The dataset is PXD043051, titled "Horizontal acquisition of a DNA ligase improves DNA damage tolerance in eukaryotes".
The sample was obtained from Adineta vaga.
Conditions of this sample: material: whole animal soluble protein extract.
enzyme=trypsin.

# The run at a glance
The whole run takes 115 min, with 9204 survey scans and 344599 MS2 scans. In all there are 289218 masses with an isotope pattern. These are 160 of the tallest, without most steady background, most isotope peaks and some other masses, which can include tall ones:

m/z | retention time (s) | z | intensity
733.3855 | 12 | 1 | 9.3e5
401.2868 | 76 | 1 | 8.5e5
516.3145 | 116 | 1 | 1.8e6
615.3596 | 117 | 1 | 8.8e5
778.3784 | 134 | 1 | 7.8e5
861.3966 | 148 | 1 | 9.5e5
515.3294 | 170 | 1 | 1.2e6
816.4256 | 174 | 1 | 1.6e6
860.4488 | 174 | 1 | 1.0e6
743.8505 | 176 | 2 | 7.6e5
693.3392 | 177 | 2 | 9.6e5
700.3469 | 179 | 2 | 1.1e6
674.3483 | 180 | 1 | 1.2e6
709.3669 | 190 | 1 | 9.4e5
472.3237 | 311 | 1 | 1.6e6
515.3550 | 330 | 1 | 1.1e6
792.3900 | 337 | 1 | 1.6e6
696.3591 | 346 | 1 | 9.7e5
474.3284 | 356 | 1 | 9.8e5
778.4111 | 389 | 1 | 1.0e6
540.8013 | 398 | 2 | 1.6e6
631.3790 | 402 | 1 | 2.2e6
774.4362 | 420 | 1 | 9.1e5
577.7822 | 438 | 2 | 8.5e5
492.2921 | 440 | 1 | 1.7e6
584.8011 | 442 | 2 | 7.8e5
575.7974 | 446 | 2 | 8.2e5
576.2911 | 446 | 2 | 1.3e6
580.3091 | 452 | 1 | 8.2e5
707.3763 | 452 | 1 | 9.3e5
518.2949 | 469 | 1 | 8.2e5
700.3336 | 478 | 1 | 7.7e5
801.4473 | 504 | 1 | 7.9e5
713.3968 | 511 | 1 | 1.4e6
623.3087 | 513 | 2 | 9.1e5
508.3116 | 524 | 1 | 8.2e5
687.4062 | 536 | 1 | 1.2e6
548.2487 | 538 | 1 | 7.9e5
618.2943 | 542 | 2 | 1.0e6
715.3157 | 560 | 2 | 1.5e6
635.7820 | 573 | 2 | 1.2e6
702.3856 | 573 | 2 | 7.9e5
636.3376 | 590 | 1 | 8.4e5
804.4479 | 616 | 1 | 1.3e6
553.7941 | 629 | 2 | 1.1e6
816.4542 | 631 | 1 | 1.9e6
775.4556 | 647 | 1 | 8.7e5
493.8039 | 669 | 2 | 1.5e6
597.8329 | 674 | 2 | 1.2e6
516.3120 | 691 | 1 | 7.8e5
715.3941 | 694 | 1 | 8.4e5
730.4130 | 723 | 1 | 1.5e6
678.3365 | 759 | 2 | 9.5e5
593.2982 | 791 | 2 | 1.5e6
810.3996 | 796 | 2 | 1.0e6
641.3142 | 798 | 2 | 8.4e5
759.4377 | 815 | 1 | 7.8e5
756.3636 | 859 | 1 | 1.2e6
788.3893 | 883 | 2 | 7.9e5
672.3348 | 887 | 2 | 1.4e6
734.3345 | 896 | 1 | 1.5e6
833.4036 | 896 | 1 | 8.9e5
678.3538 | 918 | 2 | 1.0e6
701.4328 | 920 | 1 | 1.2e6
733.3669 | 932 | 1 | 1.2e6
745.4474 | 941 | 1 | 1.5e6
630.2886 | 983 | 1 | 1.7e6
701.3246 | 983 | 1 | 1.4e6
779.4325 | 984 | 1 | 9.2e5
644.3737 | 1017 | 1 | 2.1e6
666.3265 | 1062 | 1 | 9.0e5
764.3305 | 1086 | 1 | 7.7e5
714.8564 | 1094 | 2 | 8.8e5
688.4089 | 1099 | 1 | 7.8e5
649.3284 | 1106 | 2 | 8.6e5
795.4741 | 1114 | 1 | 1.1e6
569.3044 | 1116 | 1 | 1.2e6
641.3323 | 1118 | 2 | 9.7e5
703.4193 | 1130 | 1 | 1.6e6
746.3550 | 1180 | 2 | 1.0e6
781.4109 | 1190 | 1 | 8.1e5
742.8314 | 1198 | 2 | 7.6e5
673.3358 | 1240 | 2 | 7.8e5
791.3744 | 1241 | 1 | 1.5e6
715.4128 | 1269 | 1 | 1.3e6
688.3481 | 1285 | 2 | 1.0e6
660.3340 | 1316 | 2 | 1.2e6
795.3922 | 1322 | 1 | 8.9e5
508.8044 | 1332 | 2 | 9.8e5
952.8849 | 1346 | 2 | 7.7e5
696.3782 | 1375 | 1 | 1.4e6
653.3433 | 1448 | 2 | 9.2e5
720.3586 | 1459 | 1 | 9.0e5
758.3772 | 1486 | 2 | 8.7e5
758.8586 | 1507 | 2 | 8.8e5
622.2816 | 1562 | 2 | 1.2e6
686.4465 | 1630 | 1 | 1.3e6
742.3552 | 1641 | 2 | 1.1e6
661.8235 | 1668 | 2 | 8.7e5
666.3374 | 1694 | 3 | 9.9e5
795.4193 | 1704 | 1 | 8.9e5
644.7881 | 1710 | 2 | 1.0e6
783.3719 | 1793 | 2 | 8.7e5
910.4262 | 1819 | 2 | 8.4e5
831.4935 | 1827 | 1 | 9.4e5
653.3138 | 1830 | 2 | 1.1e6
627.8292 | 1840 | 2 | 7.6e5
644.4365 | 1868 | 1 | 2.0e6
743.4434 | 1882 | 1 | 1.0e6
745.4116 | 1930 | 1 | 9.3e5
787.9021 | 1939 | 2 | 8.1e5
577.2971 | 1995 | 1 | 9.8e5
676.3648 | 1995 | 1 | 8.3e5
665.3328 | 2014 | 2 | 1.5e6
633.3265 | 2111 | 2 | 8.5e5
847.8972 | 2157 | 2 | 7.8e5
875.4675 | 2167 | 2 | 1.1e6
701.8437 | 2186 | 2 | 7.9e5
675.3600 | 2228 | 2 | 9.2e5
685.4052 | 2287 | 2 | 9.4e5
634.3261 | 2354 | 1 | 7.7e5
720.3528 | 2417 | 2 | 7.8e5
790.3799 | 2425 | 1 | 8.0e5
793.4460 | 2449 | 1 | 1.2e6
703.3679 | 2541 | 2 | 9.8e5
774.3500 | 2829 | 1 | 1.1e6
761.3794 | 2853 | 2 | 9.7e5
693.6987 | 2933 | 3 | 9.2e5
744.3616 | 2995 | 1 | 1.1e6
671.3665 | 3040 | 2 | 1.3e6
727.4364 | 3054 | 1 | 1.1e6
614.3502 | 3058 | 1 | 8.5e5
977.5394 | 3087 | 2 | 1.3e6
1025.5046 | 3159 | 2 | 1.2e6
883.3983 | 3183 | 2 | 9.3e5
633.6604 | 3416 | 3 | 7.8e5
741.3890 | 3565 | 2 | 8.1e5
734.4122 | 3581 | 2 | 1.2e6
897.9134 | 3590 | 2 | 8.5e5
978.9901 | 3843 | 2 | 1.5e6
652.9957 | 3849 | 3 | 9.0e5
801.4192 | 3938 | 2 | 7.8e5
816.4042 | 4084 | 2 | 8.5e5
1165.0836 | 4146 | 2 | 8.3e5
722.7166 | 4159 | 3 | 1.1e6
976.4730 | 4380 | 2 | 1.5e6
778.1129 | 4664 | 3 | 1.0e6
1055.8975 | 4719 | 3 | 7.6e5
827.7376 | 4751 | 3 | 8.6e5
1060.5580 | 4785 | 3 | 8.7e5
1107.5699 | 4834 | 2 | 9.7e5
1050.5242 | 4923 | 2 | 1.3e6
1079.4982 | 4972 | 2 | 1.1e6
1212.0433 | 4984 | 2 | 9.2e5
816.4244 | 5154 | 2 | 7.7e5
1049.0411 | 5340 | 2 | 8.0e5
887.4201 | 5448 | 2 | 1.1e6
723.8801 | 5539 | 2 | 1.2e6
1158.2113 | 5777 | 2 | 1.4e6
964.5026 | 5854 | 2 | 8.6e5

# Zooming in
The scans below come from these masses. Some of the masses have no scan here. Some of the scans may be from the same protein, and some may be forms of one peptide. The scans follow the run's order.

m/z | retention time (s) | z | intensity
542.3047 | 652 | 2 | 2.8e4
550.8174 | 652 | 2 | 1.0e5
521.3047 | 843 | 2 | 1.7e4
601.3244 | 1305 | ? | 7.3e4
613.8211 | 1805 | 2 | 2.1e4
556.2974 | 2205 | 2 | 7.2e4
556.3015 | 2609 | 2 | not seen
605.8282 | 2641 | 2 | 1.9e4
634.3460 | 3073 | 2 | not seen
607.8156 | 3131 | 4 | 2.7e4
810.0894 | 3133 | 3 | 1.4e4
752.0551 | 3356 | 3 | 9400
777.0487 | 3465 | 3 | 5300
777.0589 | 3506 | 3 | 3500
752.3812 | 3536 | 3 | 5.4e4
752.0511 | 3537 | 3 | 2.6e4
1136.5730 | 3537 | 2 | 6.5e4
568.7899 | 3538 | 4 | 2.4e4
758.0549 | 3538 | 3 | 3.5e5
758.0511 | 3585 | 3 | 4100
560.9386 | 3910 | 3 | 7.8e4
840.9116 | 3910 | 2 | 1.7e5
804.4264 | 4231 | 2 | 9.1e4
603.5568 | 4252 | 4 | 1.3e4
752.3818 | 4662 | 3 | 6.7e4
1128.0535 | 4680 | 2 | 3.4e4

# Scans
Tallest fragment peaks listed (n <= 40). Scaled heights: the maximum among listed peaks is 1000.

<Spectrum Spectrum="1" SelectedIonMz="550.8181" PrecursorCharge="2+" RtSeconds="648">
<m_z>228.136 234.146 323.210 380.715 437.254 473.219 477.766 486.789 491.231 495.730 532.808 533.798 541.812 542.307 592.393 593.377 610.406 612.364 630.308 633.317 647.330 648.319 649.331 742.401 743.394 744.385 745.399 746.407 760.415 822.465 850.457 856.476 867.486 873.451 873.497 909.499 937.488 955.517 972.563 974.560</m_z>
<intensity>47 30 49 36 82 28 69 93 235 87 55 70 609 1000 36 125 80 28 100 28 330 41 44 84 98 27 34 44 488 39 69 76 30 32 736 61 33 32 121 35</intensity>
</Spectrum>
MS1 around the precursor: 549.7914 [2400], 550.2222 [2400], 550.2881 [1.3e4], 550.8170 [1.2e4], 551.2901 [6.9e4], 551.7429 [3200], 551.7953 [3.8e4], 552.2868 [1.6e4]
Interpretation: QVIIRPC[Carbamidomethyl]SK
Confidence: 99%
Source protein: Ribosomal protein s15a (B2ZF92, Adineta vaga)
Peaks accounted for: 228.14: b2, 234.15: y2, 323.21: b3-H2O, 380.72: y6++, 437.25: y7++, 473.22: y4-H2O, 477.77: b8++, 486.79: y8++, 491.23: y4, 541.81: precursor-H2O++, 542.31: precursor-NH3++, 592.39: b5-H2O, 593.38: b5-NH3, 610.41: b5, 630.31: y5-NH3, 647.33: y5, 742.40: y6-H2O, 743.39: y6-NH3, 760.42: y6, 850.46: b7-NH3, 856.48: y7-NH3, 867.49: b7, 873.50: y7, 937.49: b8-NH3, 972.56: y8

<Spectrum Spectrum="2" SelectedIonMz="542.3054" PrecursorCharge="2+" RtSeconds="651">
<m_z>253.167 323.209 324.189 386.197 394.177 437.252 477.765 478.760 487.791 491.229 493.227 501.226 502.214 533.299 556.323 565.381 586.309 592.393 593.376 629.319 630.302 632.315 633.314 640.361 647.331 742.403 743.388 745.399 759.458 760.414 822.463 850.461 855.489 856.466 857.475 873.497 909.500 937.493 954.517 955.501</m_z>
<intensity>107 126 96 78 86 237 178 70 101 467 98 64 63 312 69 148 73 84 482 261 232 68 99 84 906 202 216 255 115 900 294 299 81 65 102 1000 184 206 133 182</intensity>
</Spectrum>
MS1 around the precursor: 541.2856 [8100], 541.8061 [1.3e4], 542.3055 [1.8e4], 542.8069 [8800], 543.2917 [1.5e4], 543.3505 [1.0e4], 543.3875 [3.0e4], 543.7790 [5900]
Compared with scan 1, this peptide measures about 17.03 Da lighter. Shared peaks include scan 1's y4, y5, y6, y7 and y7++. Moved by the same mass: scan 1's b5 to 593.38, b7 to 850.46.
Interpretation: [Gln->pyro-Glu]-QVIIRPC[Carbamidomethyl]SK
Confidence: 99%
Source protein: Ribosomal protein s15a (B2ZF92, Adineta vaga)
Peaks accounted for: 324.19: b3, 394.18: y3, 437.25: y7++, 491.23: y4, 501.23: int(RPC[Carbamidomethyl]S), 533.30: precursor-H2O++, 565.38: a5, 593.38: b5, 629.32: y5-H2O, 630.30: y5-NH3, 647.33: y5, 742.40: y6-H2O, 743.39: y6-NH3, 760.41: y6, 822.46: a7, 850.46: b7, 855.49: y7-H2O, 856.47: y7-NH3, 873.50: y7, 909.50: a8, 937.49: b8

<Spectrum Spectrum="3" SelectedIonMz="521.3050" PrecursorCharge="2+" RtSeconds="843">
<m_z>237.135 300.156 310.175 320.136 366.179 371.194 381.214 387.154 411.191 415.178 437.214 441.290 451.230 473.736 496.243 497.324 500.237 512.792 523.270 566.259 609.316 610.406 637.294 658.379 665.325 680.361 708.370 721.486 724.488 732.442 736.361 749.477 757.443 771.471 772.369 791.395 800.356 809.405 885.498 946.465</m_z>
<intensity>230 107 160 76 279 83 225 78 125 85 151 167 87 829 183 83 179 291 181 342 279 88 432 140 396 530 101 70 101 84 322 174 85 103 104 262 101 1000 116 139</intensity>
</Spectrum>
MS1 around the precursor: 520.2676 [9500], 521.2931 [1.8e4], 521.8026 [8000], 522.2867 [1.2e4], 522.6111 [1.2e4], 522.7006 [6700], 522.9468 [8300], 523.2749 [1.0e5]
Interpretation: RQVIIRPC[Carbamidomethyl]
Confidence: 90%
Source protein: Ribosomal protein s15a (B2ZF92, Adineta vaga)
Peaks accounted for: 415.18: y3-NH3, 497.32: b4, 512.79: precursor-NH3++, 610.41: b5, 658.38: y5, 749.48: b6-NH3, 757.44: y6, 885.50: y7

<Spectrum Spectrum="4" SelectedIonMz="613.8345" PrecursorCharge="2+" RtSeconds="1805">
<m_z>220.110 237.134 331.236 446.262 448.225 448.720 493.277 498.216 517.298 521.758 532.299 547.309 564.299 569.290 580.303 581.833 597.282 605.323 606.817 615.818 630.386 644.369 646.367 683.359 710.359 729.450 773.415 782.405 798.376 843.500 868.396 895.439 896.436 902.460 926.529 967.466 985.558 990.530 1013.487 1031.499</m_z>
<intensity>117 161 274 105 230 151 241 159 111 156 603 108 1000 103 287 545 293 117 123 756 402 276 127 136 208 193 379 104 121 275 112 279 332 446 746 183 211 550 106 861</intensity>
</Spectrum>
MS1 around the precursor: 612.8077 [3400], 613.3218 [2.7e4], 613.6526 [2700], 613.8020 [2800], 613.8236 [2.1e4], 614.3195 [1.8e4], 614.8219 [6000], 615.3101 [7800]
Interpretation: VHM[Oxidation]NVLADALK
Confidence: 99%
Source protein: Ribosomal protein s15a (B2ZF92, Adineta vaga)
Peaks accounted for: 237.13: b2, 331.24: y3, 446.26: y4, 448.72: b8++, 498.22: b4, 517.30: y5, 532.30: y10-CH4SO++, 564.30: y10++, 569.29: a5, 581.83: precursor-CH4SO++, 597.28: b5, 605.32: precursor-NH3++, 630.39: y6, 646.37: b6-CH4SO, 710.36: b6, 729.45: y7, 843.50: y8, 896.44: b8, 926.53: y9-CH4SO, 967.47: b9, 990.53: y9

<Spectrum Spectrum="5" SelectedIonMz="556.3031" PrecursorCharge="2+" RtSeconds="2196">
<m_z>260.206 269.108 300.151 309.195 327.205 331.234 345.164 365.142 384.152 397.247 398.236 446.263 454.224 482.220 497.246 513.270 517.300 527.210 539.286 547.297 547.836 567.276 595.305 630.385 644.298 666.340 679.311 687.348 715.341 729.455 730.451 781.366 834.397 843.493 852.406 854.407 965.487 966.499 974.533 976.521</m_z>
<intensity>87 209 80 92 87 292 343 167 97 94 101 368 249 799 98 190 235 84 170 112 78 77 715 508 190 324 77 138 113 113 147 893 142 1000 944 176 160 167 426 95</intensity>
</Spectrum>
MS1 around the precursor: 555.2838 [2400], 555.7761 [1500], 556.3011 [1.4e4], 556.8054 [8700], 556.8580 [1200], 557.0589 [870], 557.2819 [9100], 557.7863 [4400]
Compared with scan 4, this peptide measures about 115.06 Da lighter. The peaks in common include that scan's y3, y4, y5, y6, y7 and y8. Moved by the same mass: scan 4's b5 to 482.22 (b4 here), b6 to 595.31 (b5 here), b8 to 781.37 (b7 here), b9 to 852.41 (b8 here).
Interpretation: HMNVLADALK
Confidence: 99%
Source protein: Ribosomal protein s15a (B2ZF92, Adineta vaga)
Peaks accounted for: 269.11: b2, 327.21: int(NVL), 331.23: y3, 365.14: b3-H2O, 446.26: y4, 454.22: a4, 482.22: b4, 517.30: y5, 547.30: precursor-H2O++, 595.31: b5, 630.39: y6, 666.34: b6, 729.46: y7, 781.37: b7, 834.40: b8-H2O, 843.49: y8, 852.41: b8, 965.49: b9, 966.50: b9 M+1, 974.53: y9

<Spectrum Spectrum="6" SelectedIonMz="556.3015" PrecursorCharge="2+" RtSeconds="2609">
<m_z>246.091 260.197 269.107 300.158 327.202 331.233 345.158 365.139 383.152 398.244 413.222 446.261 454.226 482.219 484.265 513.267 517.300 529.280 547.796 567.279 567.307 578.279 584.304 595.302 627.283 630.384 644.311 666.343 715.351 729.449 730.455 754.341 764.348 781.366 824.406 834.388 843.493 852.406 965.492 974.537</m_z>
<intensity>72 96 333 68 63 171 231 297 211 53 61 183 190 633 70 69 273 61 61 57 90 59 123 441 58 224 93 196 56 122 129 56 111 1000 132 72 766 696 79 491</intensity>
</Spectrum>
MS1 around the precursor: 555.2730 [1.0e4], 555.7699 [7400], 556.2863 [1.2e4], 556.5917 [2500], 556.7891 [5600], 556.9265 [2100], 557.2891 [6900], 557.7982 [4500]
The same precursor as scan 5, but 7 min later. The peaks in common include that scan's b9, y3, y4, y5, y6, y7, y8 and y9.
Interpretation: HMNVLADALK
Confidence: 99%
Source protein: Ribosomal protein s15a (B2ZF92, Adineta vaga)
Peaks accounted for: 246.09: int(MN), 260.20: y2, 269.11: b2, 300.16: int(LAD), 327.20: int(NVL), 331.23: y3, 345.16: int(MNV), 365.14: b3-H2O, 383.15: b3, 398.24: int(NVLA), 446.26: y4, 454.23: a4, 482.22: b4, 517.30: y5, 547.80: precursor-NH3++, 567.31: a5, 578.28: b5-NH3, 595.30: b5, 630.38: y6, 666.34: b6, 729.45: y7, 764.35: b7-NH3, 781.37: b7, 824.41: a8, 834.39: b8-H2O, 843.49: y8, 852.41: b8, 965.49: b9, 974.54: y9

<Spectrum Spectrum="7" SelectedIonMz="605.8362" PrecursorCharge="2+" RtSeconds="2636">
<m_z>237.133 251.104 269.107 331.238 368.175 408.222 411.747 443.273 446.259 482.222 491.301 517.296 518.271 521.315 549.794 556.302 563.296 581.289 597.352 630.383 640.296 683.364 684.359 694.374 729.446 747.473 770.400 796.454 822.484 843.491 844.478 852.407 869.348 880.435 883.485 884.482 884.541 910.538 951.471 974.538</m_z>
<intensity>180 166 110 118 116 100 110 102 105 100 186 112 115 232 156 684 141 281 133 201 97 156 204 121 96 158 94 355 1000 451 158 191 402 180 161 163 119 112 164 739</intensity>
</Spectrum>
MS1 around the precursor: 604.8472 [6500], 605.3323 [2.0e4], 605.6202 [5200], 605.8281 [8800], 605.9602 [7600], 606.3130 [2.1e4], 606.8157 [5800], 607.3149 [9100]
Relative to scan 4, the neutral mass is about 16.00 Da lighter. The peaks in common include scan 4's b2, y3, y4, y5, y6, y7 and y8. Moved by the same mass: that scan's b4 to 482.22, b5 to 581.29, b6 to 694.37, b8 to 880.44, b9 to 951.47.
Interpretation: VHMNVLADALK
Confidence: 99%
Source protein: Ribosomal protein s15a (B2ZF92, Adineta vaga)
Peaks accounted for: 237.13: b2, 269.11: int(HM), 331.24: y3, 368.18: b3, 446.26: y4, 482.22: b4, 517.30: y5, 556.30: y10++, 581.29: b5, 630.38: y6, 694.37: b6, 729.45: y7, 843.49: y8, 880.44: b8, 951.47: b9, 974.54: y9

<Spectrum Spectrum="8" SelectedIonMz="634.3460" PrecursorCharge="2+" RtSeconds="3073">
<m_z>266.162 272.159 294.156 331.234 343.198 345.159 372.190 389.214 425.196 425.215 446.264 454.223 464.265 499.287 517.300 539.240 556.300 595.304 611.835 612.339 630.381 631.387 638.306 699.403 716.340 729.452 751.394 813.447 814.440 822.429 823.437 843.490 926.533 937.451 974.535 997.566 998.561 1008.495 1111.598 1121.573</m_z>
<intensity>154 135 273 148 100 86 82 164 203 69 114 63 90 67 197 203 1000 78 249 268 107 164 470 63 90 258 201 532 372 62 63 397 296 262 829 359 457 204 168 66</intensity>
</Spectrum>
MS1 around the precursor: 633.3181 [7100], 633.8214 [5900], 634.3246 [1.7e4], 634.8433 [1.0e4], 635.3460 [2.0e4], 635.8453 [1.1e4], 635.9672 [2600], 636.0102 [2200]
Relative to scan 7, the neutral mass is about 57.02 Da heavier. The peaks in common include scan 7's y3, y4, y5, y6, y7, y8, y9 and y10++. Moved by the same mass: scan 7's b2 to 294.16, b3 to 425.20, b4 to 539.24, b5 to 638.31, b6 to 751.39.
Interpretation: [Carbamidomethyl]-VHMNVLADALK
Confidence: 85%
Source protein: Ribosomal protein s15a (B2ZF92, Adineta vaga)
Peaks accounted for: 266.16: a2, 294.16: b2, 331.23: y3, 345.16: int(MNV), 425.20: b3, 446.26: y4, 499.29: y5-H2O, 517.30: y5, 539.24: b4, 556.30: y10++, 630.38: y6, 638.31: b5, 729.45: y7, 751.39: b6, 822.43: b7, 823.44: b7 M+1, 843.49: y8, 937.45: b8, 974.54: y9, 1008.50: b9, 1111.60: y10, 1121.57: b10

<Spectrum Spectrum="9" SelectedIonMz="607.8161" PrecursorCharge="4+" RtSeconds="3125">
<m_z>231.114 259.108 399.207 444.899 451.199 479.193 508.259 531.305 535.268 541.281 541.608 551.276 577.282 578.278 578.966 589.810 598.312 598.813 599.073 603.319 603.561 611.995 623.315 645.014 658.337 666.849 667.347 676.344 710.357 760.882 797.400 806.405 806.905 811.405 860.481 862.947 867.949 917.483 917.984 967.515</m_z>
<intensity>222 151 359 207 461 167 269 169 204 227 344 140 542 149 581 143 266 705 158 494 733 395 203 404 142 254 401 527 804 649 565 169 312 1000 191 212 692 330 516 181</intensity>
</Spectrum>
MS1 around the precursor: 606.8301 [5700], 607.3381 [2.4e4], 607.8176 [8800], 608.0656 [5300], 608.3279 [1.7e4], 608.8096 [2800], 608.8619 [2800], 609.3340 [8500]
Interpretation: QFGYVVLTTSHGILDHEEARR
Confidence: 99%
Source protein: Ribosomal protein s15a (B2ZF92, Adineta vaga)
Peaks accounted for: 259.11: b2-NH3, 399.21: y6++, 444.90: y11+++, 479.19: b4-NH3, 531.31: y4, 541.28: y14+++, 577.28: b5-H2O, 578.97: y15+++, 589.81: y10-NH3++, 598.31: y10++, 603.32: precursor-H2O++++, 603.56: precursor-NH3++++, 612.00: y16+++, 645.01: y17+++, 658.34: y11-NH3++, 666.85: y11++, 667.35: y11++ M+1, 676.34: b18+++, 710.36: y12++, 760.88: y13++, 797.40: y6, 811.41: y14++, 867.95: y15++, 917.48: y16++, 917.98: y16++ M+1

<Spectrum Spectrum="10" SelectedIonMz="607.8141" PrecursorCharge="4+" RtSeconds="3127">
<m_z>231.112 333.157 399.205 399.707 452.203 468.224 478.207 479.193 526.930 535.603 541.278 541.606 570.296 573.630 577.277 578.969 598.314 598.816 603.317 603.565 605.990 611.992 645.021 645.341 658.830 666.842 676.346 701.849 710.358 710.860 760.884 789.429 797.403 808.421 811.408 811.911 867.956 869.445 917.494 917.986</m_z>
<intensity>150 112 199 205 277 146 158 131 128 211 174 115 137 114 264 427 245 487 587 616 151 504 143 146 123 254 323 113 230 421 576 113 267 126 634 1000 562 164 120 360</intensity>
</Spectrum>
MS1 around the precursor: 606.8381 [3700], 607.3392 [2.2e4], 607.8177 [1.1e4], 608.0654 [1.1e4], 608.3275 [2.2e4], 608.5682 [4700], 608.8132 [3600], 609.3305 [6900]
The same precursor as scan 9 and at about the same time. The peaks in common include that scan's y13++, y14++, y14+++, y15++, y15+++, y16++, y16+++ and y17+++.
Interpretation: QFGYVVLTTSHGILDHEEARR
Confidence: 99%
Source protein: Ribosomal protein s15a (B2ZF92, Adineta vaga)
Peaks accounted for: 333.16: b3, 399.21: y6++, 399.71: y6++ M+1, 478.21: b4-H2O, 479.19: b4-NH3, 541.28: y14+++, 577.28: b5-H2O, 578.97: y15+++, 598.31: y10++, 603.32: precursor-H2O++++, 603.57: precursor-NH3++++, 611.99: y16+++, 645.02: y17+++, 666.84: y11++, 701.85: y12-NH3++, 710.36: y12++, 760.88: y13++, 789.43: b7-H2O, 797.40: y6, 811.41: y14++, 811.91: y14++ M+1, 867.96: y15++, 917.49: y16++

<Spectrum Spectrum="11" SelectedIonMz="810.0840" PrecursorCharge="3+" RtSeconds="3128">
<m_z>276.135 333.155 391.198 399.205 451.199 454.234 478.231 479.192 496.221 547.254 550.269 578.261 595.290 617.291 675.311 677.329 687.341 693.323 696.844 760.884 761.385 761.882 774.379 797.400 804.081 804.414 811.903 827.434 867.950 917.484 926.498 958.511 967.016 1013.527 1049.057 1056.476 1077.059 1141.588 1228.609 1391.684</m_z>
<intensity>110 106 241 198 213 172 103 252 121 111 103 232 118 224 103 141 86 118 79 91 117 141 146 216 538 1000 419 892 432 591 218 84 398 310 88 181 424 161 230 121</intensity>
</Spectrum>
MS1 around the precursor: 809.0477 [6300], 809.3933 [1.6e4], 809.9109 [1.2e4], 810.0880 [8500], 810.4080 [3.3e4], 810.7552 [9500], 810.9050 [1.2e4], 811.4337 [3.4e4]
The same neutral mass as scan 10, in a different charge state and at about the same time. Recurring here: that scan's b3, y6, y6++, y13++, y15++ and y16++.
Interpretation: QFGYVVLTTSHGILDHEEARR
Confidence: 90%
Source protein: Ribosomal protein s15a (B2ZF92, Adineta vaga)
Peaks accounted for: 276.14: b2, 333.16: b3, 399.21: y6++, 479.19: b4-NH3, 496.22: b4, 578.26: b5-NH3, 595.29: b5, 677.33: b6-NH3, 760.88: y13++, 761.39: y13++ M+1, 761.88: y13++ M+2, 797.40: y6, 804.08: precursor-H2O+++, 804.41: precursor-NH3+++, 867.95: y15++, 917.48: y16++, 958.51: y17-NH3++, 967.02: y17++, 1077.06: y19++, 1141.59: y20-H2O++

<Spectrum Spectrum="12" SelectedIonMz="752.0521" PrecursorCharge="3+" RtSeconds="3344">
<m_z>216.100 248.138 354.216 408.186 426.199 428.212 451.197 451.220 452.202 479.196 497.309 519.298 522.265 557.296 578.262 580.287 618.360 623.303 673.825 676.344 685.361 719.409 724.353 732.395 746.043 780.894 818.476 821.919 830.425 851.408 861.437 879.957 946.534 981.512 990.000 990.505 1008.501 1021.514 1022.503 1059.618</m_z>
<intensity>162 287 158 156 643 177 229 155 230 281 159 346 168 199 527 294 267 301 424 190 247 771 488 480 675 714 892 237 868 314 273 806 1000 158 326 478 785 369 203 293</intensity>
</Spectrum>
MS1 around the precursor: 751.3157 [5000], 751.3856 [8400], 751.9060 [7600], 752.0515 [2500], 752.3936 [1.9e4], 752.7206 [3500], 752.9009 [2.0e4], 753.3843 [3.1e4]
Interpretation: QFGYVVLTTSHGILD[Dehydrated]HEEAR
Confidence: 15%
Also possible: QFGYVVLTTSHGILDHE[Dehydrated]EAR [10%]; QFGYVVLTTSHGILDHEE[Dehydrated]AR [10%]
Source protein: Ribosomal protein s15a (B2ZF92, Adineta vaga), if the peptide is right
Fragments explained for the leading candidate: 248.14: a2, 426.20: y7++, 479.20: b4-NH3, 578.26: b5-NH3, 623.30: y11++, 673.83: y12++, 676.34: b6-H2O, 724.35: y13++, 746.04: precursor-H2O+++, 780.89: y14++, 821.92: y15-NH3++, 830.43: y15++, 851.41: y7, 879.96: y16++, 990.00: y18++, 990.51: y18++ M+1, 1021.51: y9

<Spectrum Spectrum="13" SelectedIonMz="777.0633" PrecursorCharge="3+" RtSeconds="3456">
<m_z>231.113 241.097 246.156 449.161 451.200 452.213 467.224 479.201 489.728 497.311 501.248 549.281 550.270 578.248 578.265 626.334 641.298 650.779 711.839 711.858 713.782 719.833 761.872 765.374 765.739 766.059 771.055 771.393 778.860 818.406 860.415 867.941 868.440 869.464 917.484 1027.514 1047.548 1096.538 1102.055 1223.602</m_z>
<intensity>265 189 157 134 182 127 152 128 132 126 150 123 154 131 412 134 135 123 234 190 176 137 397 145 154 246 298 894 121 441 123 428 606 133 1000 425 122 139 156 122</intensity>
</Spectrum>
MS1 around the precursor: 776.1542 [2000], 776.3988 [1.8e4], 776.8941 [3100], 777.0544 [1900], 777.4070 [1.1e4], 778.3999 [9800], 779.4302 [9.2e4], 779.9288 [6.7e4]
Interpretation: QFGYVVLTTSHGILD[Carbamidomethyl]HEEAR
Confidence: 30%
Source protein: Ribosomal protein s15a (B2ZF92, Adineta vaga), if the peptide is right
Peaks accounted for: 246.16: y2, 479.20: b4-NH3, 578.27: b5-NH3, 641.30: y5, 761.87: y13++, 771.06: precursor-H2O+++, 771.39: precursor-NH3+++, 818.41: y14++, 867.94: y15++, 868.44: y15++ M+1, 917.48: y16++, 1027.51: y18++, 1096.54: y9

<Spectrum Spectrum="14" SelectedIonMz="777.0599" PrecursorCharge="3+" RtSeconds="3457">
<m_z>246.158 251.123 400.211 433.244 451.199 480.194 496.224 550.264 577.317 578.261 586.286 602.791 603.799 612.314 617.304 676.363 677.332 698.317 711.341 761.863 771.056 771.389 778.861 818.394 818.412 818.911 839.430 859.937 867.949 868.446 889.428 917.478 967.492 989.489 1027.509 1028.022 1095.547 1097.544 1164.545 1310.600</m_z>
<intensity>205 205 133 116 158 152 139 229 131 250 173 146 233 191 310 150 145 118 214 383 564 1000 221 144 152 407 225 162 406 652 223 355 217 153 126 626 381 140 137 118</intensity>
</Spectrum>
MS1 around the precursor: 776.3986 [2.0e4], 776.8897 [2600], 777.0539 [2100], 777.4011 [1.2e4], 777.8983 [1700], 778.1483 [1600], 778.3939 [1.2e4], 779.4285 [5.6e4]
Interpretation: QFGYVVLTTSHGILDH[Carbamidomethyl]EEAR
Confidence: 25%
Also possible: QFGYVVLTTSHGILDHE[Carbamidomethyl]EAR [5%]; QFGYVVLTTSHGILDHEE[Carbamidomethyl]AR [5%]
Source protein: Ribosomal protein s15a (B2ZF92, Adineta vaga), if the peptide is right
Fragments explained for the leading candidate: 246.16: y2, 496.22: b4, 578.26: b5-NH3, 617.30: y10++, 677.33: b6-NH3, 698.32: y5, 711.34: y12++, 761.86: y13++, 771.06: precursor-H2O+++, 771.39: precursor-NH3+++, 818.41: y14++, 867.95: y15++, 868.45: y15++ M+1, 917.48: y16++, 1027.51: y18++

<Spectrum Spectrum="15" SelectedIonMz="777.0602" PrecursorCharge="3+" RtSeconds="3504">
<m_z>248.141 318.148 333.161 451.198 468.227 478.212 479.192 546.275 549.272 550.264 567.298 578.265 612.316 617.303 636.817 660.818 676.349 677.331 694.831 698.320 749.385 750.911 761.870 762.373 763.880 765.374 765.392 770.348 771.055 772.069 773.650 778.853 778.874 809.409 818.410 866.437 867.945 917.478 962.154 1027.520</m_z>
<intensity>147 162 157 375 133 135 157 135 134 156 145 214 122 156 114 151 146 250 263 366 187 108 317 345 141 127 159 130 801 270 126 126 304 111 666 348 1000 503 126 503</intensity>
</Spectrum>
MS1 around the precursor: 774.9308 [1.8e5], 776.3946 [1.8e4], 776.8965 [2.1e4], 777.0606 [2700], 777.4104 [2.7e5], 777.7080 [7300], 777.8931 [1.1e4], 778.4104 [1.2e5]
Interpretation: QFGYVVLTTSHGILDH[Carbamidomethyl]EEAR
Confidence: 25%
Also possible: QFGYVVLTTSHGILDHE[Carbamidomethyl]EAR [5%]; QFGYVVLTTSHGILDHEE[Carbamidomethyl]AR [5%]
Source protein: Ribosomal protein s15a (B2ZF92, Adineta vaga), if the peptide is right
Fragments explained for the leading candidate: 248.14: a2, 478.21: b4-H2O, 479.19: b4-NH3, 578.27: b5-NH3, 617.30: y10++, 636.82: b12-H2O++, 660.82: y11++, 676.35: b6-H2O, 677.33: b6-NH3, 698.32: y5, 761.87: y13++, 762.37: y13++ M+1, 771.06: precursor-H2O+++, 809.41: y14-H2O++, 818.41: y14++, 867.95: y15++, 917.48: y16++, 1027.52: y18++

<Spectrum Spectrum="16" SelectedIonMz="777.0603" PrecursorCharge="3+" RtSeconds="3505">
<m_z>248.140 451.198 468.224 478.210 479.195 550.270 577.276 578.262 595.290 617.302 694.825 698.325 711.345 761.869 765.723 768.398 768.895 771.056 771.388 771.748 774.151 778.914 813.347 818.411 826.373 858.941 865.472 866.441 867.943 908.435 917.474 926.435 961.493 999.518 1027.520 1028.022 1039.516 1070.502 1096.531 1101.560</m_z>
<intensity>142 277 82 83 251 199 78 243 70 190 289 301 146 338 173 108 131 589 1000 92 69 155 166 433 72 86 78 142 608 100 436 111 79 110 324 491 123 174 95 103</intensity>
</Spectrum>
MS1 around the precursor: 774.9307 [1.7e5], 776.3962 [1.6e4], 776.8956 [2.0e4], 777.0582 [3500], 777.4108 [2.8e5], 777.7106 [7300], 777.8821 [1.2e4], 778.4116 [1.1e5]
Interpretation: QFGYVVLTTSHGILDH[Carbamidomethyl]EEAR
Confidence: 50%
Also possible: QFGYVVLTTSHGILDHE[Carbamidomethyl]EAR [10%]; QFGYVVLTTSHGILDHEE[Carbamidomethyl]AR [10%]
Source protein: Ribosomal protein s15a (B2ZF92, Adineta vaga), if the peptide is right
Fragments explained for the leading candidate: 248.14: a2, 478.21: b4-H2O, 479.20: b4-NH3, 577.28: b5-H2O, 578.26: b5-NH3, 595.29: b5, 617.30: y10++, 698.33: y5, 711.35: y12++, 761.87: y13++, 771.06: precursor-H2O+++, 771.39: precursor-NH3+++, 813.35: y6, 818.41: y14++, 858.94: y15-H2O++, 867.94: y15++, 908.44: y7-H2O, 917.47: y16++, 926.44: y7, 1027.52: y18++, 1028.02: y18++ M+1, 1039.52: y8, 1096.53: y9

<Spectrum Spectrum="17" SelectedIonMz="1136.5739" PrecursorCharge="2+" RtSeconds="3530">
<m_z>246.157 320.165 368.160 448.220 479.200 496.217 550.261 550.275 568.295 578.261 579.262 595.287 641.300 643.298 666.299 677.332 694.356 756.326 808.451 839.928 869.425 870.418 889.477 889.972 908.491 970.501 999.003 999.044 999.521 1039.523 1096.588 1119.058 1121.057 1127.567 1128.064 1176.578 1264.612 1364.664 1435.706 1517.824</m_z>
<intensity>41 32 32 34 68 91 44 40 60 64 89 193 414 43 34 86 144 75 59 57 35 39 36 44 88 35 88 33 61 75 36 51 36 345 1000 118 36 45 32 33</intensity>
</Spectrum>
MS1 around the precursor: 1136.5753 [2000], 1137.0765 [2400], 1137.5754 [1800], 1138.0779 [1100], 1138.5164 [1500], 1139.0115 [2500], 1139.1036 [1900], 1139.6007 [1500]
Relative to scan 11, this peptide measures about 156.10 Da lighter. Shared peaks include that scan's b4 and b5. Shifted by that mass, divided by the ion's charge: that scan's y6 to 641.30 (y5 here), y19++ to 999.00 (y18++ here).
Interpretation: QFGYVVLTTSHGILDHEEAR
Confidence: 99%
Source protein: Ribosomal protein s15a (B2ZF92, Adineta vaga)
Peaks accounted for: 246.16: y2, 368.16: int(FGY), 479.20: b4-NH3, 496.22: b4, 578.26: b5-NH3, 595.29: b5, 641.30: y5, 677.33: b6-NH3, 694.36: b6, 756.33: y6, 869.43: y7, 908.49: b8, 970.50: y17++, 999.00: y18++, 1039.52: y9, 1096.59: b10, 1127.57: precursor-H2O++, 1128.06: precursor-NH3++, 1176.58: y10, 1364.66: y12

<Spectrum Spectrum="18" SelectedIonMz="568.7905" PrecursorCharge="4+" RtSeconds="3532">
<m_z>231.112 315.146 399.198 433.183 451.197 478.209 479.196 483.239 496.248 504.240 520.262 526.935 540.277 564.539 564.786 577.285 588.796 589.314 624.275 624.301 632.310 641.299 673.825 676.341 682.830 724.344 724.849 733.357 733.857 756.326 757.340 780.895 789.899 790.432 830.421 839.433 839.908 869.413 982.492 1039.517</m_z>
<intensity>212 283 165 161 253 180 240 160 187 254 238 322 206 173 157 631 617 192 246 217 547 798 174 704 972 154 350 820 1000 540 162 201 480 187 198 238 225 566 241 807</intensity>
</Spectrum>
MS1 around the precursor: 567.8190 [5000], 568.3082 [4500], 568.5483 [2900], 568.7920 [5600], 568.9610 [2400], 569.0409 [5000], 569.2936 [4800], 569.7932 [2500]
The same neutral mass as scan 17, at another charge and at about the same time. Recurring here: that scan's y5, y6, y7 and y9.
Interpretation: QFGYVVLTTSHGILDHEEAR
Confidence: 99%
Source protein: Ribosomal protein s15a (B2ZF92, Adineta vaga)
Peaks accounted for: 315.15: b3-H2O, 478.21: b4-H2O, 479.20: b4-NH3, 483.24: y8-NH3++, 504.24: y4, 520.26: y9++, 526.94: y14+++, 564.54: precursor-NH3++++, 564.79: precursor-NH3++++ M+1, 577.29: b5-H2O, 588.80: y10++, 624.28: y5-NH3, 632.31: y11++, 641.30: y5, 673.83: y12-H2O++, 676.34: b18+++, 682.83: y12++, 724.34: y13-H2O++, 724.85: y13-NH3++, 733.36: y13++, 733.86: y13++ M+1, 756.33: y6, 780.90: y14-H2O++, 789.90: y14++, 830.42: y15-H2O++, 839.43: y15++, 869.41: y7, 982.49: y8, 1039.52: y9

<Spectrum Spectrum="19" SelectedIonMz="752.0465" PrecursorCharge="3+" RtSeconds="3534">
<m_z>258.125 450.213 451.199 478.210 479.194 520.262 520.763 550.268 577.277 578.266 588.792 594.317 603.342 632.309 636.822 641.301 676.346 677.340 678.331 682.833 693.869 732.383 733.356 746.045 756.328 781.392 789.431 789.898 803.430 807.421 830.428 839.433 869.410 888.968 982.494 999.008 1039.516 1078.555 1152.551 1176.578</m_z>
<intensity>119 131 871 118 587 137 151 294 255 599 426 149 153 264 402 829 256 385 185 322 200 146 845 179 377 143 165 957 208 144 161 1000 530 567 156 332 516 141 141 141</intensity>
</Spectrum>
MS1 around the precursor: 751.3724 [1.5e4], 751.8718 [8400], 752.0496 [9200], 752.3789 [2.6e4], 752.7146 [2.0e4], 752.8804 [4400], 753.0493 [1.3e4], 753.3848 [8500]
Interpretation: no peptide assigned

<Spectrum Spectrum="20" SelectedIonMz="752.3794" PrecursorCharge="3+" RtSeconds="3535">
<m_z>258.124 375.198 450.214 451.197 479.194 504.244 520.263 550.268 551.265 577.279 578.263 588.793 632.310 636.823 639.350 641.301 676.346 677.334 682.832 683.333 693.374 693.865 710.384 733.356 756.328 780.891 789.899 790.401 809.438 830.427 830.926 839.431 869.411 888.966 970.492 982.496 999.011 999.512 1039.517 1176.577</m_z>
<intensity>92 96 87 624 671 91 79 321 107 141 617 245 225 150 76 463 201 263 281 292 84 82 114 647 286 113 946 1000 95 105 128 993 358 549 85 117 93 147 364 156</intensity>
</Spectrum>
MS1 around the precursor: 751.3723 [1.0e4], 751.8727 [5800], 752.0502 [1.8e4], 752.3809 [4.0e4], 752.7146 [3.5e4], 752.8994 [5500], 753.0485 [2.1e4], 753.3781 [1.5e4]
Relative to scan 18, the neutral mass is about 17.02 Da lighter. The peaks in common include scan 18's y9, y9++, y10++, y11++, y12++, y13++, y14++ and y15++.
Interpretation: [Gln->pyro-Glu]-QFGYVVLTTSHGILDHEEAR
Confidence: 99%
Source protein: Ribosomal protein s15a (B2ZF92, Adineta vaga)
Peaks accounted for: 375.20: y3, 451.20: a4, 479.19: b4, 504.24: y4, 520.26: y9++, 550.27: a5, 578.26: b5, 588.79: y10++, 632.31: y11++, 641.30: y5, 677.33: b6, 682.83: y12++, 683.33: y12++ M+1, 733.36: y13++, 756.33: y6, 780.89: y14-H2O++, 789.90: y14++, 790.40: y14++ M+1, 830.43: y15-H2O++, 830.93: y15-NH3++, 839.43: y15++, 869.41: y7, 888.97: y16++, 970.49: y17++, 982.50: y8, 999.01: y18++, 999.51: y18++ M+1, 1039.52: y9, 1176.58: y10

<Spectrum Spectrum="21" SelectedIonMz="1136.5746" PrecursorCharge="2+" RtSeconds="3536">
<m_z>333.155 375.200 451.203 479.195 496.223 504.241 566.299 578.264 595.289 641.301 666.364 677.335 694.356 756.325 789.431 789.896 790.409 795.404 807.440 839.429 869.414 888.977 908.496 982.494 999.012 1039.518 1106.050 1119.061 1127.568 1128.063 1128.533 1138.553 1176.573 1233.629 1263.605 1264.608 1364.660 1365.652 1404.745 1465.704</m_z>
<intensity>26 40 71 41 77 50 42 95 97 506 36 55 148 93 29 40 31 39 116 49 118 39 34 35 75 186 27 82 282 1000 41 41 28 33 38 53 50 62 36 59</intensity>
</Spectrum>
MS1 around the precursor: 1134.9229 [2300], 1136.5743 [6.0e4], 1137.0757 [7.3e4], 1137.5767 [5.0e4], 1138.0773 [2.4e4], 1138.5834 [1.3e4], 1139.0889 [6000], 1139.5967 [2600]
Same precursor as scan 17 and at about the same time. Shared peaks include scan 17's b8, y5, y6, y7, y9, y10, y12 and y18++.
Interpretation: QFGYVVLTTSHGILDHEEAR
Confidence: 99%
Source protein: Ribosomal protein s15a (B2ZF92, Adineta vaga)
Peaks accounted for: 333.16: b3, 375.20: y3, 479.20: b4-NH3, 496.22: b4, 504.24: y4, 578.26: b5-NH3, 595.29: b5, 641.30: y5, 666.36: a6, 677.34: b6-NH3, 694.36: b6, 756.33: y6, 789.43: b7-H2O, 789.90: y14++, 790.41: b7-NH3, 807.44: b7, 839.43: y15++, 869.41: y7, 888.98: y16++, 908.50: b8, 982.49: y8, 999.01: y18++, 1039.52: y9, 1127.57: precursor-H2O++, 1128.06: precursor-NH3++, 1176.57: y10, 1233.63: b11, 1263.61: y11, 1264.61: y11 M+1, 1364.66: y12, 1365.65: y12 M+1, 1465.70: y13

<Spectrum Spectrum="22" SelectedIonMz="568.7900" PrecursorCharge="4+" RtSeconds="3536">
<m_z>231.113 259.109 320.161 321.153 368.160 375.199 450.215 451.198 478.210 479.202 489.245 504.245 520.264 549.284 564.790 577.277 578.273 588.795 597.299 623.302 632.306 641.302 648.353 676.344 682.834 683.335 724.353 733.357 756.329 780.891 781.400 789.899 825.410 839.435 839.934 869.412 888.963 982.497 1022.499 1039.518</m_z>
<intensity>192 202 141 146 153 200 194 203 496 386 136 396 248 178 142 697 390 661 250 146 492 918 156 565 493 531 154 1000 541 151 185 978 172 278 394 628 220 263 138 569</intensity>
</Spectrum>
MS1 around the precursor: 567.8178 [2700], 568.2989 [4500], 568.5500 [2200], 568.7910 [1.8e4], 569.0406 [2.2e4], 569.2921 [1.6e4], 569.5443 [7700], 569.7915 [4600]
The same precursor as scan 18 and at about the same time. Recurring here: scan 18's y9, y9++, y10++, y11++, y12++, y13++, y14++ and y15++.
Interpretation: QFGYVVLTTSHGILDHEEAR
Confidence: 99%
Source protein: Ribosomal protein s15a (B2ZF92, Adineta vaga)
Peaks accounted for: 259.11: b2-NH3, 320.16: int(GYV), 321.15: y5++, 368.16: int(FGY), 375.20: y3, 478.21: b4-H2O, 489.25: y13+++, 504.25: y4, 520.26: y9++, 577.28: b5-H2O, 588.80: y10++, 632.31: y11++, 641.30: y5, 682.83: y12++, 683.34: y12++ M+1, 724.35: y13-H2O++, 733.36: y13++, 756.33: y6, 780.89: y14-H2O++, 781.40: y14-H2O++ M+1, 789.90: y14++, 839.44: y15++, 839.93: y15++ M+1, 869.41: y7, 888.96: y16++, 982.50: y8, 1022.50: y9-NH3, 1039.52: y9

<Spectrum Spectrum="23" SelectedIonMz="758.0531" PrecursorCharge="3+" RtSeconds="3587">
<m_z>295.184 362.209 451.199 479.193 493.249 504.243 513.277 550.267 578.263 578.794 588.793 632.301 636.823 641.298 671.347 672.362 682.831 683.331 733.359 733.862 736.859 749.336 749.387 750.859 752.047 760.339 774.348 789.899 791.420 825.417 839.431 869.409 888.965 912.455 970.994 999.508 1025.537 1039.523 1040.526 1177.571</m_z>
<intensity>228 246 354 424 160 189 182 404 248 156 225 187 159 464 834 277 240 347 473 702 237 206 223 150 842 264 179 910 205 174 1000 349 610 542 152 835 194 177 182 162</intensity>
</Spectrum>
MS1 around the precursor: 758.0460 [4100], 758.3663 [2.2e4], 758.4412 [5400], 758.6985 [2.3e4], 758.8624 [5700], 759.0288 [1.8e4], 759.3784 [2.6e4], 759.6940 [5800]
Same neutral mass as scan 21, in a different charge state. Shared peaks include that scan's y4, y5, y7, y9, y14++, y15++ and y16++.
Interpretation: QFGYVVLTTSHGILDHEEAR
Confidence: 99%
Source protein: Ribosomal protein s15a (B2ZF92, Adineta vaga)
Peaks accounted for: 362.21: int(YVV), 479.19: b4-NH3, 504.24: y4, 578.26: b5-NH3, 588.79: y10++, 632.30: y11++, 636.82: b12-H2O++, 641.30: y5, 682.83: y12++, 683.33: y12++ M+1, 733.36: y13++, 733.86: y13++ M+1, 752.05: precursor-H2O+++, 789.90: y14++, 839.43: y15++, 869.41: y7, 888.97: y16++, 1039.52: y9, 1040.53: b19-H2O++

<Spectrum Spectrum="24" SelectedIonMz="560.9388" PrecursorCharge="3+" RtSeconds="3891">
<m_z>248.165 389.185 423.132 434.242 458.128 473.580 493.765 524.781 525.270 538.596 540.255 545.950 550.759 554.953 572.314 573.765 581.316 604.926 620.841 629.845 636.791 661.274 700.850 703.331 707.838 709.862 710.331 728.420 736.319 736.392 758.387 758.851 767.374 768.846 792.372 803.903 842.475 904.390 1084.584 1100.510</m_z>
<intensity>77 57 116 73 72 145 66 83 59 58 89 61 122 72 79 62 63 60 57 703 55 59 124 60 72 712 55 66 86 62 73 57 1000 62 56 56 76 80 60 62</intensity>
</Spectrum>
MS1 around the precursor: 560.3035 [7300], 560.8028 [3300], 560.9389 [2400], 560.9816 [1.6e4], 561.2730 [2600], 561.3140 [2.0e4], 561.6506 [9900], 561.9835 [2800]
Interpretation: FDC[Carbamidomethyl]PIRDIETWTK
Confidence: 99%
Source protein: Ribosomal protein s15a (B2ZF92, Adineta vaga)
Peaks accounted for: 248.17: y2, 389.19: int(TWT), 423.13: b3, 434.24: y3, 524.78: y8++, 572.31: y9-H2O++, 573.77: b9++, 581.32: y9++, 620.84: y10-H2O++, 629.85: y10++, 700.85: y11-H2O++, 709.86: y11++, 758.85: b12-H2O++, 767.37: y12++, 904.39: b7

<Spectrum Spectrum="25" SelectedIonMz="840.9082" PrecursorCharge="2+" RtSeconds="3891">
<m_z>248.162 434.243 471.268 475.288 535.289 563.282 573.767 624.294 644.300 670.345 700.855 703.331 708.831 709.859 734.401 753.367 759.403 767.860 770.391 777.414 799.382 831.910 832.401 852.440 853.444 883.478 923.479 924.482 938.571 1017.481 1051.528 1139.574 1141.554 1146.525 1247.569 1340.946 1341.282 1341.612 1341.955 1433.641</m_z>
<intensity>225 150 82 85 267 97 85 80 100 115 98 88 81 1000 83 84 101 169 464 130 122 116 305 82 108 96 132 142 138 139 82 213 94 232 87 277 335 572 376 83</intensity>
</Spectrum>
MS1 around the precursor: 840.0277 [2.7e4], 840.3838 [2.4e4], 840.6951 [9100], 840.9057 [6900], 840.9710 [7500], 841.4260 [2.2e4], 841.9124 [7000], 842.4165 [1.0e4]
The same neutral mass as scan 24, at another charge and at about the same time. Shared peaks include scan 24's b9++, y2, y3 and y11++.
Interpretation: FDC[Carbamidomethyl]PIRDIETWTK
Confidence: 99%
Source protein: Ribosomal protein s15a (B2ZF92, Adineta vaga)
Peaks accounted for: 248.16: y2, 434.24: y3, 535.29: y4, 573.77: b9++, 624.29: b10++, 700.86: y11-H2O++, 709.86: y11++, 759.40: y6-H2O, 767.86: b12++, 777.41: y6, 831.91: precursor-H2O++, 832.40: precursor-NH3++, 1017.48: b8, 1146.53: b9, 1247.57: b10, 1433.64: b11

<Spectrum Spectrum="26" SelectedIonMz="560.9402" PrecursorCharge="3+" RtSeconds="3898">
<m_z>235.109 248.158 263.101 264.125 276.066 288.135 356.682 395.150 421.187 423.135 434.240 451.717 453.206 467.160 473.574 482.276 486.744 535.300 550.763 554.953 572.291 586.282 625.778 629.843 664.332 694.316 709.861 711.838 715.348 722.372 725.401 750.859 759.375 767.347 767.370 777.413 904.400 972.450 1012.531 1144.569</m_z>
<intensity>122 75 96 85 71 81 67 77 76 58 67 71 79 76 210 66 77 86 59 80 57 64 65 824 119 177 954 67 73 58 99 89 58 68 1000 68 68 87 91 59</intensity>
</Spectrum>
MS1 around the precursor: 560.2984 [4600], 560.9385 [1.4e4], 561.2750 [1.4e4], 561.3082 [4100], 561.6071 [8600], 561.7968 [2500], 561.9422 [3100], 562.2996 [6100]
Same neutral mass as scan 25, in a different charge state and at about the same time. The peaks in common include scan 25's y2, y3, y6 and y11++.
Interpretation: FDC[Carbamidomethyl]PIRDIETWTK
Confidence: 99%
Source protein: Ribosomal protein s15a (B2ZF92, Adineta vaga)
Peaks accounted for: 235.11: a2, 248.16: y2, 263.10: b2, 276.07: int(DC[Carbamidomethyl]), 288.14: int(TW), 423.14: b3, 434.24: y3, 473.57: y11+++, 629.84: y10++, 664.33: y5, 709.86: y11++, 767.37: y12++, 777.41: y6, 904.40: b7

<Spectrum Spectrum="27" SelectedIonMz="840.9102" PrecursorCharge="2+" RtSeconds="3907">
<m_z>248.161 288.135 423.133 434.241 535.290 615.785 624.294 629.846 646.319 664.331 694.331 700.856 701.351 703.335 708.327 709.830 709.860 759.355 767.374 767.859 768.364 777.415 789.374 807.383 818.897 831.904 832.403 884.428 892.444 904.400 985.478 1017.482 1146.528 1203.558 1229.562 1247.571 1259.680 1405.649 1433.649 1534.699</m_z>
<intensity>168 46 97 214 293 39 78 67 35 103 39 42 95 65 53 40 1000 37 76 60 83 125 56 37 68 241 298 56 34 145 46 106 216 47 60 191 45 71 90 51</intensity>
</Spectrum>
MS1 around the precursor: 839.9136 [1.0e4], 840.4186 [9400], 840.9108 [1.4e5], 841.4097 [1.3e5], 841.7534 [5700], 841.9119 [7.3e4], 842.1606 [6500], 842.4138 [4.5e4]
Same precursor as scan 25 and at about the same time. The peaks in common include scan 25's b10++, b11, b12++, y2, y3, y4, y6 and y11++.
Interpretation: FDC[Carbamidomethyl]PIRDIETWTK
Confidence: 99%
Source protein: Ribosomal protein s15a (B2ZF92, Adineta vaga)
Peaks accounted for: 248.16: y2, 288.14: int(TW), 423.13: b3, 434.24: y3, 535.29: y4, 615.79: b10-NH3++, 624.29: b10++, 629.85: y10++, 646.32: y5-H2O, 664.33: y5, 700.86: y11-H2O++, 701.35: y11-NH3++, 708.33: b11-H2O++, 709.86: y11++, 767.37: y12++, 767.86: b12++, 768.36: b12++ M+1, 777.42: y6, 789.37: b6, 831.90: precursor-H2O++, 832.40: precursor-NH3++, 892.44: y7, 904.40: b7, 1017.48: b8, 1146.53: b9, 1229.56: b10-H2O, 1247.57: b10, 1433.65: b11, 1534.70: b12

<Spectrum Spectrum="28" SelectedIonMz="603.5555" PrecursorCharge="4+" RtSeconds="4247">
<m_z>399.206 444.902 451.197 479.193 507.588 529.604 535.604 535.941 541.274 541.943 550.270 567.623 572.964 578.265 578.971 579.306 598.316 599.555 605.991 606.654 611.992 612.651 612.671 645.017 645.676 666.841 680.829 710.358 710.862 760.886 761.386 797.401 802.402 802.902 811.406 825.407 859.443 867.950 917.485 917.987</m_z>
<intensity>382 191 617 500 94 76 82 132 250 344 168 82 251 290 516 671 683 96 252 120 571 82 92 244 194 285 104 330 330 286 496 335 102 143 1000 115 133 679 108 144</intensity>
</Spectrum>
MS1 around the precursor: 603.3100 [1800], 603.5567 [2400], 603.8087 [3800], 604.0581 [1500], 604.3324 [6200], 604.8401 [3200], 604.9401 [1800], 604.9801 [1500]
Relative to scan 10, this peptide measures about 17.03 Da lighter. The peaks in common include scan 10's y13++, y14++, y14+++, y15++, y15+++, y16++, y16+++ and y17+++.
Interpretation: [Gln->pyro-Glu]-QFGYVVLTTSHGILDHEEARR
Confidence: 90%
Source protein: Ribosomal protein s15a (B2ZF92, Adineta vaga)
Peaks accounted for: 399.21: y6++, 444.90: y11+++, 451.20: a4, 479.19: b4, 507.59: y13+++, 541.27: y14+++, 550.27: a5, 578.27: b5, 578.97: y15+++, 579.31: y15+++ M+1, 598.32: y10++, 611.99: y16+++, 645.02: y17+++, 666.84: y11++, 710.36: y12++, 710.86: y12++ M+1, 760.89: y13++, 761.39: y13++ M+1, 797.40: y6, 802.40: y14-H2O++, 802.90: y14-NH3++, 811.41: y14++, 859.44: y15-NH3++, 867.95: y15++, 917.49: y16++, 917.99: y16++ M+1

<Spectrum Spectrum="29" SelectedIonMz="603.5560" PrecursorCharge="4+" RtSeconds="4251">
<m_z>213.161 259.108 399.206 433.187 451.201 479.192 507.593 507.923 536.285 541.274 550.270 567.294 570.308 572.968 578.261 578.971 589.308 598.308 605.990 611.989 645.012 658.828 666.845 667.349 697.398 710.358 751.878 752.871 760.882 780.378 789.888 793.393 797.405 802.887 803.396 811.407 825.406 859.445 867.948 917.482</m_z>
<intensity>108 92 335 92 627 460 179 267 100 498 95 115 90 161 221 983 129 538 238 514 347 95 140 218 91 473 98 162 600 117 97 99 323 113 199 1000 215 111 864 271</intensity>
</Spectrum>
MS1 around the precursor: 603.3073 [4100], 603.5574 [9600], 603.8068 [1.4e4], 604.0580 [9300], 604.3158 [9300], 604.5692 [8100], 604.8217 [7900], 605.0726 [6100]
Same precursor as scan 28 and at about the same time. Recurring here: scan 28's y13+++, y14++, y14+++, y15++, y15+++, y16++, y16+++ and y17+++.
Interpretation: [Gln->pyro-Glu]-QFGYVVLTTSHGILDHEEARR
Confidence: 99%
Source protein: Ribosomal protein s15a (B2ZF92, Adineta vaga)
Peaks accounted for: 213.16: int(VL), 259.11: b2, 399.21: y6++, 451.20: a4, 479.19: b4, 507.59: y13+++, 507.92: y13+++ M+1, 541.27: y14+++, 550.27: a5, 578.26: b5, 578.97: y15+++, 589.31: y10-H2O++, 598.31: y10++, 611.99: y16+++, 645.01: y17+++, 666.85: y11++, 667.35: y11++ M+1, 710.36: y12++, 751.88: y13-H2O++, 760.88: y13++, 780.38: y6-NH3, 797.41: y6, 802.89: y14-NH3++, 811.41: y14++, 859.45: y15-NH3++, 867.95: y15++, 917.48: y16++

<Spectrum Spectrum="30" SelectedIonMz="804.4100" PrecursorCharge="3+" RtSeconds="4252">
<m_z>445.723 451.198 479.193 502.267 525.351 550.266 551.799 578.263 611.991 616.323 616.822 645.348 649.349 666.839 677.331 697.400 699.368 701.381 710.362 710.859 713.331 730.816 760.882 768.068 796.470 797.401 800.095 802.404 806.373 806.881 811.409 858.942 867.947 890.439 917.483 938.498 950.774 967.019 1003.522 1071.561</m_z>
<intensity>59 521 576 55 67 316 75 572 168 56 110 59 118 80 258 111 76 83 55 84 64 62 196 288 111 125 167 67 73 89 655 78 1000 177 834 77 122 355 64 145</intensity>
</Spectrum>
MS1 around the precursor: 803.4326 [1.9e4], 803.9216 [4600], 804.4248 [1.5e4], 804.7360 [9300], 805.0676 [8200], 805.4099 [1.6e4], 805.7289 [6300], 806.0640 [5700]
The same neutral mass as scan 29, in a different charge state and at about the same time. The peaks in common include that scan's b5, y6, y11++, y12++, y13++, y14++, y15++ and y16++.
Interpretation: [Gln->pyro-Glu]-QFGYVVLTTSHGILDHEEARR
Confidence: 90%
Source protein: Ribosomal protein s15a (B2ZF92, Adineta vaga)
Peaks accounted for: 451.20: a4, 479.19: b4, 550.27: a5, 578.26: b5, 666.84: y11++, 677.33: b6, 699.37: y18+++, 710.36: y12++, 710.86: y12++ M+1, 760.88: y13++, 797.40: y6, 802.40: y14-H2O++, 811.41: y14++, 858.94: y15-H2O++, 867.95: y15++, 917.48: y16++, 967.02: y17++

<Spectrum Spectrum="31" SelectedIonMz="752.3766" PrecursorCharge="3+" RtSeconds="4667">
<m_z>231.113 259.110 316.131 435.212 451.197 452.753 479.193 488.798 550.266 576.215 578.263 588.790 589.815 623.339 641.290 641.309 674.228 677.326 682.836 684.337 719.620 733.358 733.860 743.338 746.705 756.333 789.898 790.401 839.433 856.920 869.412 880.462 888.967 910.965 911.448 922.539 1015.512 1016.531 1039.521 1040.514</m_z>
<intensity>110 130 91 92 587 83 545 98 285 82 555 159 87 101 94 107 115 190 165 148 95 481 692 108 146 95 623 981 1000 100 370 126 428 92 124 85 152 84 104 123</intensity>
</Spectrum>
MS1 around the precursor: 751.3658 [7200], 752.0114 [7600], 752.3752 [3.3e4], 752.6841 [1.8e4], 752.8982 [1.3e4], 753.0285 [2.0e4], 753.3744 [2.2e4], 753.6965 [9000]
Same precursor as scan 20, but 19 min later. The peaks in common include that scan's y7, y9, y10++, y12++, y13++, y14++, y15++ and y16++.
Interpretation: [Gln->pyro-Glu]-QFGYVVLTTSHGILDHEEAR
Confidence: 99%
Source protein: Ribosomal protein s15a (B2ZF92, Adineta vaga)
Peaks accounted for: 231.11: a2, 259.11: b2, 316.13: b3, 435.21: y7++, 451.20: a4, 479.19: b4, 550.27: a5, 578.26: b5, 588.79: y10++, 641.31: y5, 677.33: b6, 682.84: y12++, 733.36: y13++, 733.86: y13++ M+1, 746.71: precursor-NH3+++, 756.33: y6, 789.90: y14++, 790.40: y14++ M+1, 839.43: y15++, 869.41: y7, 880.46: y16-NH3++, 888.97: y16++, 1039.52: y9

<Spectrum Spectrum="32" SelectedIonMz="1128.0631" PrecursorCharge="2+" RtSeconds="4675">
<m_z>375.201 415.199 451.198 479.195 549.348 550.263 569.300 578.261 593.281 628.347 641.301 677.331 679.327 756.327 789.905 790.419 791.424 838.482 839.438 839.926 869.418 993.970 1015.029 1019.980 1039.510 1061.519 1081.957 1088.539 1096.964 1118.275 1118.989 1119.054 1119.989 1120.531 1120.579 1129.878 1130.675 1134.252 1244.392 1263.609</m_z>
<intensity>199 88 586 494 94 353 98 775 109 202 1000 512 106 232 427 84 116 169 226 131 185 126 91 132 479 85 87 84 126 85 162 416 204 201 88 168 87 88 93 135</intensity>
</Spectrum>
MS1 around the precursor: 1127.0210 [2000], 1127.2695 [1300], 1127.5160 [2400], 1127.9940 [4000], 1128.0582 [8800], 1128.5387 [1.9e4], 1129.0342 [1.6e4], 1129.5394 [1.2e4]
Same neutral mass as scan 31, in a different charge state and at about the same time. Recurring here: scan 31's b5, b6, y5, y6, y7, y9, y14++ and y15++.
Interpretation: [Gln->pyro-Glu]-QFGYVVLTTSHGILDHEEAR
Confidence: 99%
Source protein: Ribosomal protein s15a (B2ZF92, Adineta vaga)
Peaks accounted for: 375.20: y3, 451.20: a4, 479.20: b4, 578.26: b5, 641.30: y5, 677.33: b6, 756.33: y6, 789.91: y14++, 790.42: b7, 839.44: y15++, 869.42: y7, 1039.51: y9, 1061.52: b10-H2O, 1119.05: precursor-H2O++, 1263.61: y11

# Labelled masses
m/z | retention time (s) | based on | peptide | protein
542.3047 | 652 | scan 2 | [Gln->pyro-Glu]-QVIIRPC[Carbamidomethyl]SK | Ribosomal protein s15a (B2ZF92)
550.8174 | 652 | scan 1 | QVIIRPC[Carbamidomethyl]SK | Ribosomal protein s15a (B2ZF92)
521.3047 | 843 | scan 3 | RQVIIRPC[Carbamidomethyl] | Ribosomal protein s15a (B2ZF92)
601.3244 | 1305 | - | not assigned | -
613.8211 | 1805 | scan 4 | VHM[Oxidation]NVLADALK | Ribosomal protein s15a (B2ZF92)
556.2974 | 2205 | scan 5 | HMNVLADALK | Ribosomal protein s15a (B2ZF92)
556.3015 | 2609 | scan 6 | HMNVLADALK | Ribosomal protein s15a (B2ZF92)
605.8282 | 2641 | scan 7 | VHMNVLADALK | Ribosomal protein s15a (B2ZF92)
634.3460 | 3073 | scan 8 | [Carbamidomethyl]-VHMNVLADALK | Ribosomal protein s15a (B2ZF92)
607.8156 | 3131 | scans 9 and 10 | QFGYVVLTTSHGILDHEEARR | Ribosomal protein s15a (B2ZF92)
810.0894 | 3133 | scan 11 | QFGYVVLTTSHGILDHEEARR | Ribosomal protein s15a (B2ZF92)
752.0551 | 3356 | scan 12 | QFGYVVLTTSHGILD[Dehydrated]HEEAR (only a guess) | Ribosomal protein s15a (B2ZF92), if the peptide is right
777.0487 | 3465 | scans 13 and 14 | QFGYVVLTTSHGILD[Carbamidomethyl]HEEAR (only a guess) | Ribosomal protein s15a (B2ZF92), if the peptide is right
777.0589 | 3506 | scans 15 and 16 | QFGYVVLTTSHGILDH[Carbamidomethyl]EEAR (only a guess) | Ribosomal protein s15a (B2ZF92), if the peptide is right
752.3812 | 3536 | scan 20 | [Gln->pyro-Glu]-QFGYVVLTTSHGILDHEEAR | Ribosomal protein s15a (B2ZF92)
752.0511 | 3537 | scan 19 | not assigned | -
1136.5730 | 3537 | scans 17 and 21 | QFGYVVLTTSHGILDHEEAR | Ribosomal protein s15a (B2ZF92)
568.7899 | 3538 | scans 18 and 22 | QFGYVVLTTSHGILDHEEAR | Ribosomal protein s15a (B2ZF92)
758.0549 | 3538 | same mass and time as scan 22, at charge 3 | QFGYVVLTTSHGILDHEEAR | Ribosomal protein s15a (B2ZF92)
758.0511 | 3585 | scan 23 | QFGYVVLTTSHGILDHEEAR | Ribosomal protein s15a (B2ZF92)
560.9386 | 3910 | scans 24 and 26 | FDC[Carbamidomethyl]PIRDIETWTK | Ribosomal protein s15a (B2ZF92)
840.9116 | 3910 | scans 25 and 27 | FDC[Carbamidomethyl]PIRDIETWTK | Ribosomal protein s15a (B2ZF92)
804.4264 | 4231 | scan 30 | [Gln->pyro-Glu]-QFGYVVLTTSHGILDHEEARR | Ribosomal protein s15a (B2ZF92)
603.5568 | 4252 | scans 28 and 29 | [Gln->pyro-Glu]-QFGYVVLTTSHGILDHEEARR | Ribosomal protein s15a (B2ZF92)
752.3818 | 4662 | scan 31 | [Gln->pyro-Glu]-QFGYVVLTTSHGILDHEEAR | Ribosomal protein s15a (B2ZF92)
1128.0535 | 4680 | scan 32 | [Gln->pyro-Glu]-QFGYVVLTTSHGILDHEEAR | Ribosomal protein s15a (B2ZF92)

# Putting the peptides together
- Scans 1, 2, 3, 4, 5, 6, 7, 8, 9, 10, 11, 17, 18, 20, 21, 22, 23, 24, 25, 26, 27, 28, 29, 30, 31 and 32: 7 peptides of Ribosomal protein s15a (B2ZF92, Adineta vaga). These scans cover residues 2-12, 23-32, 79-91 and 98-118 of its 130 residues. Scans 12, 13, 14, 15 and 16 may belong here too.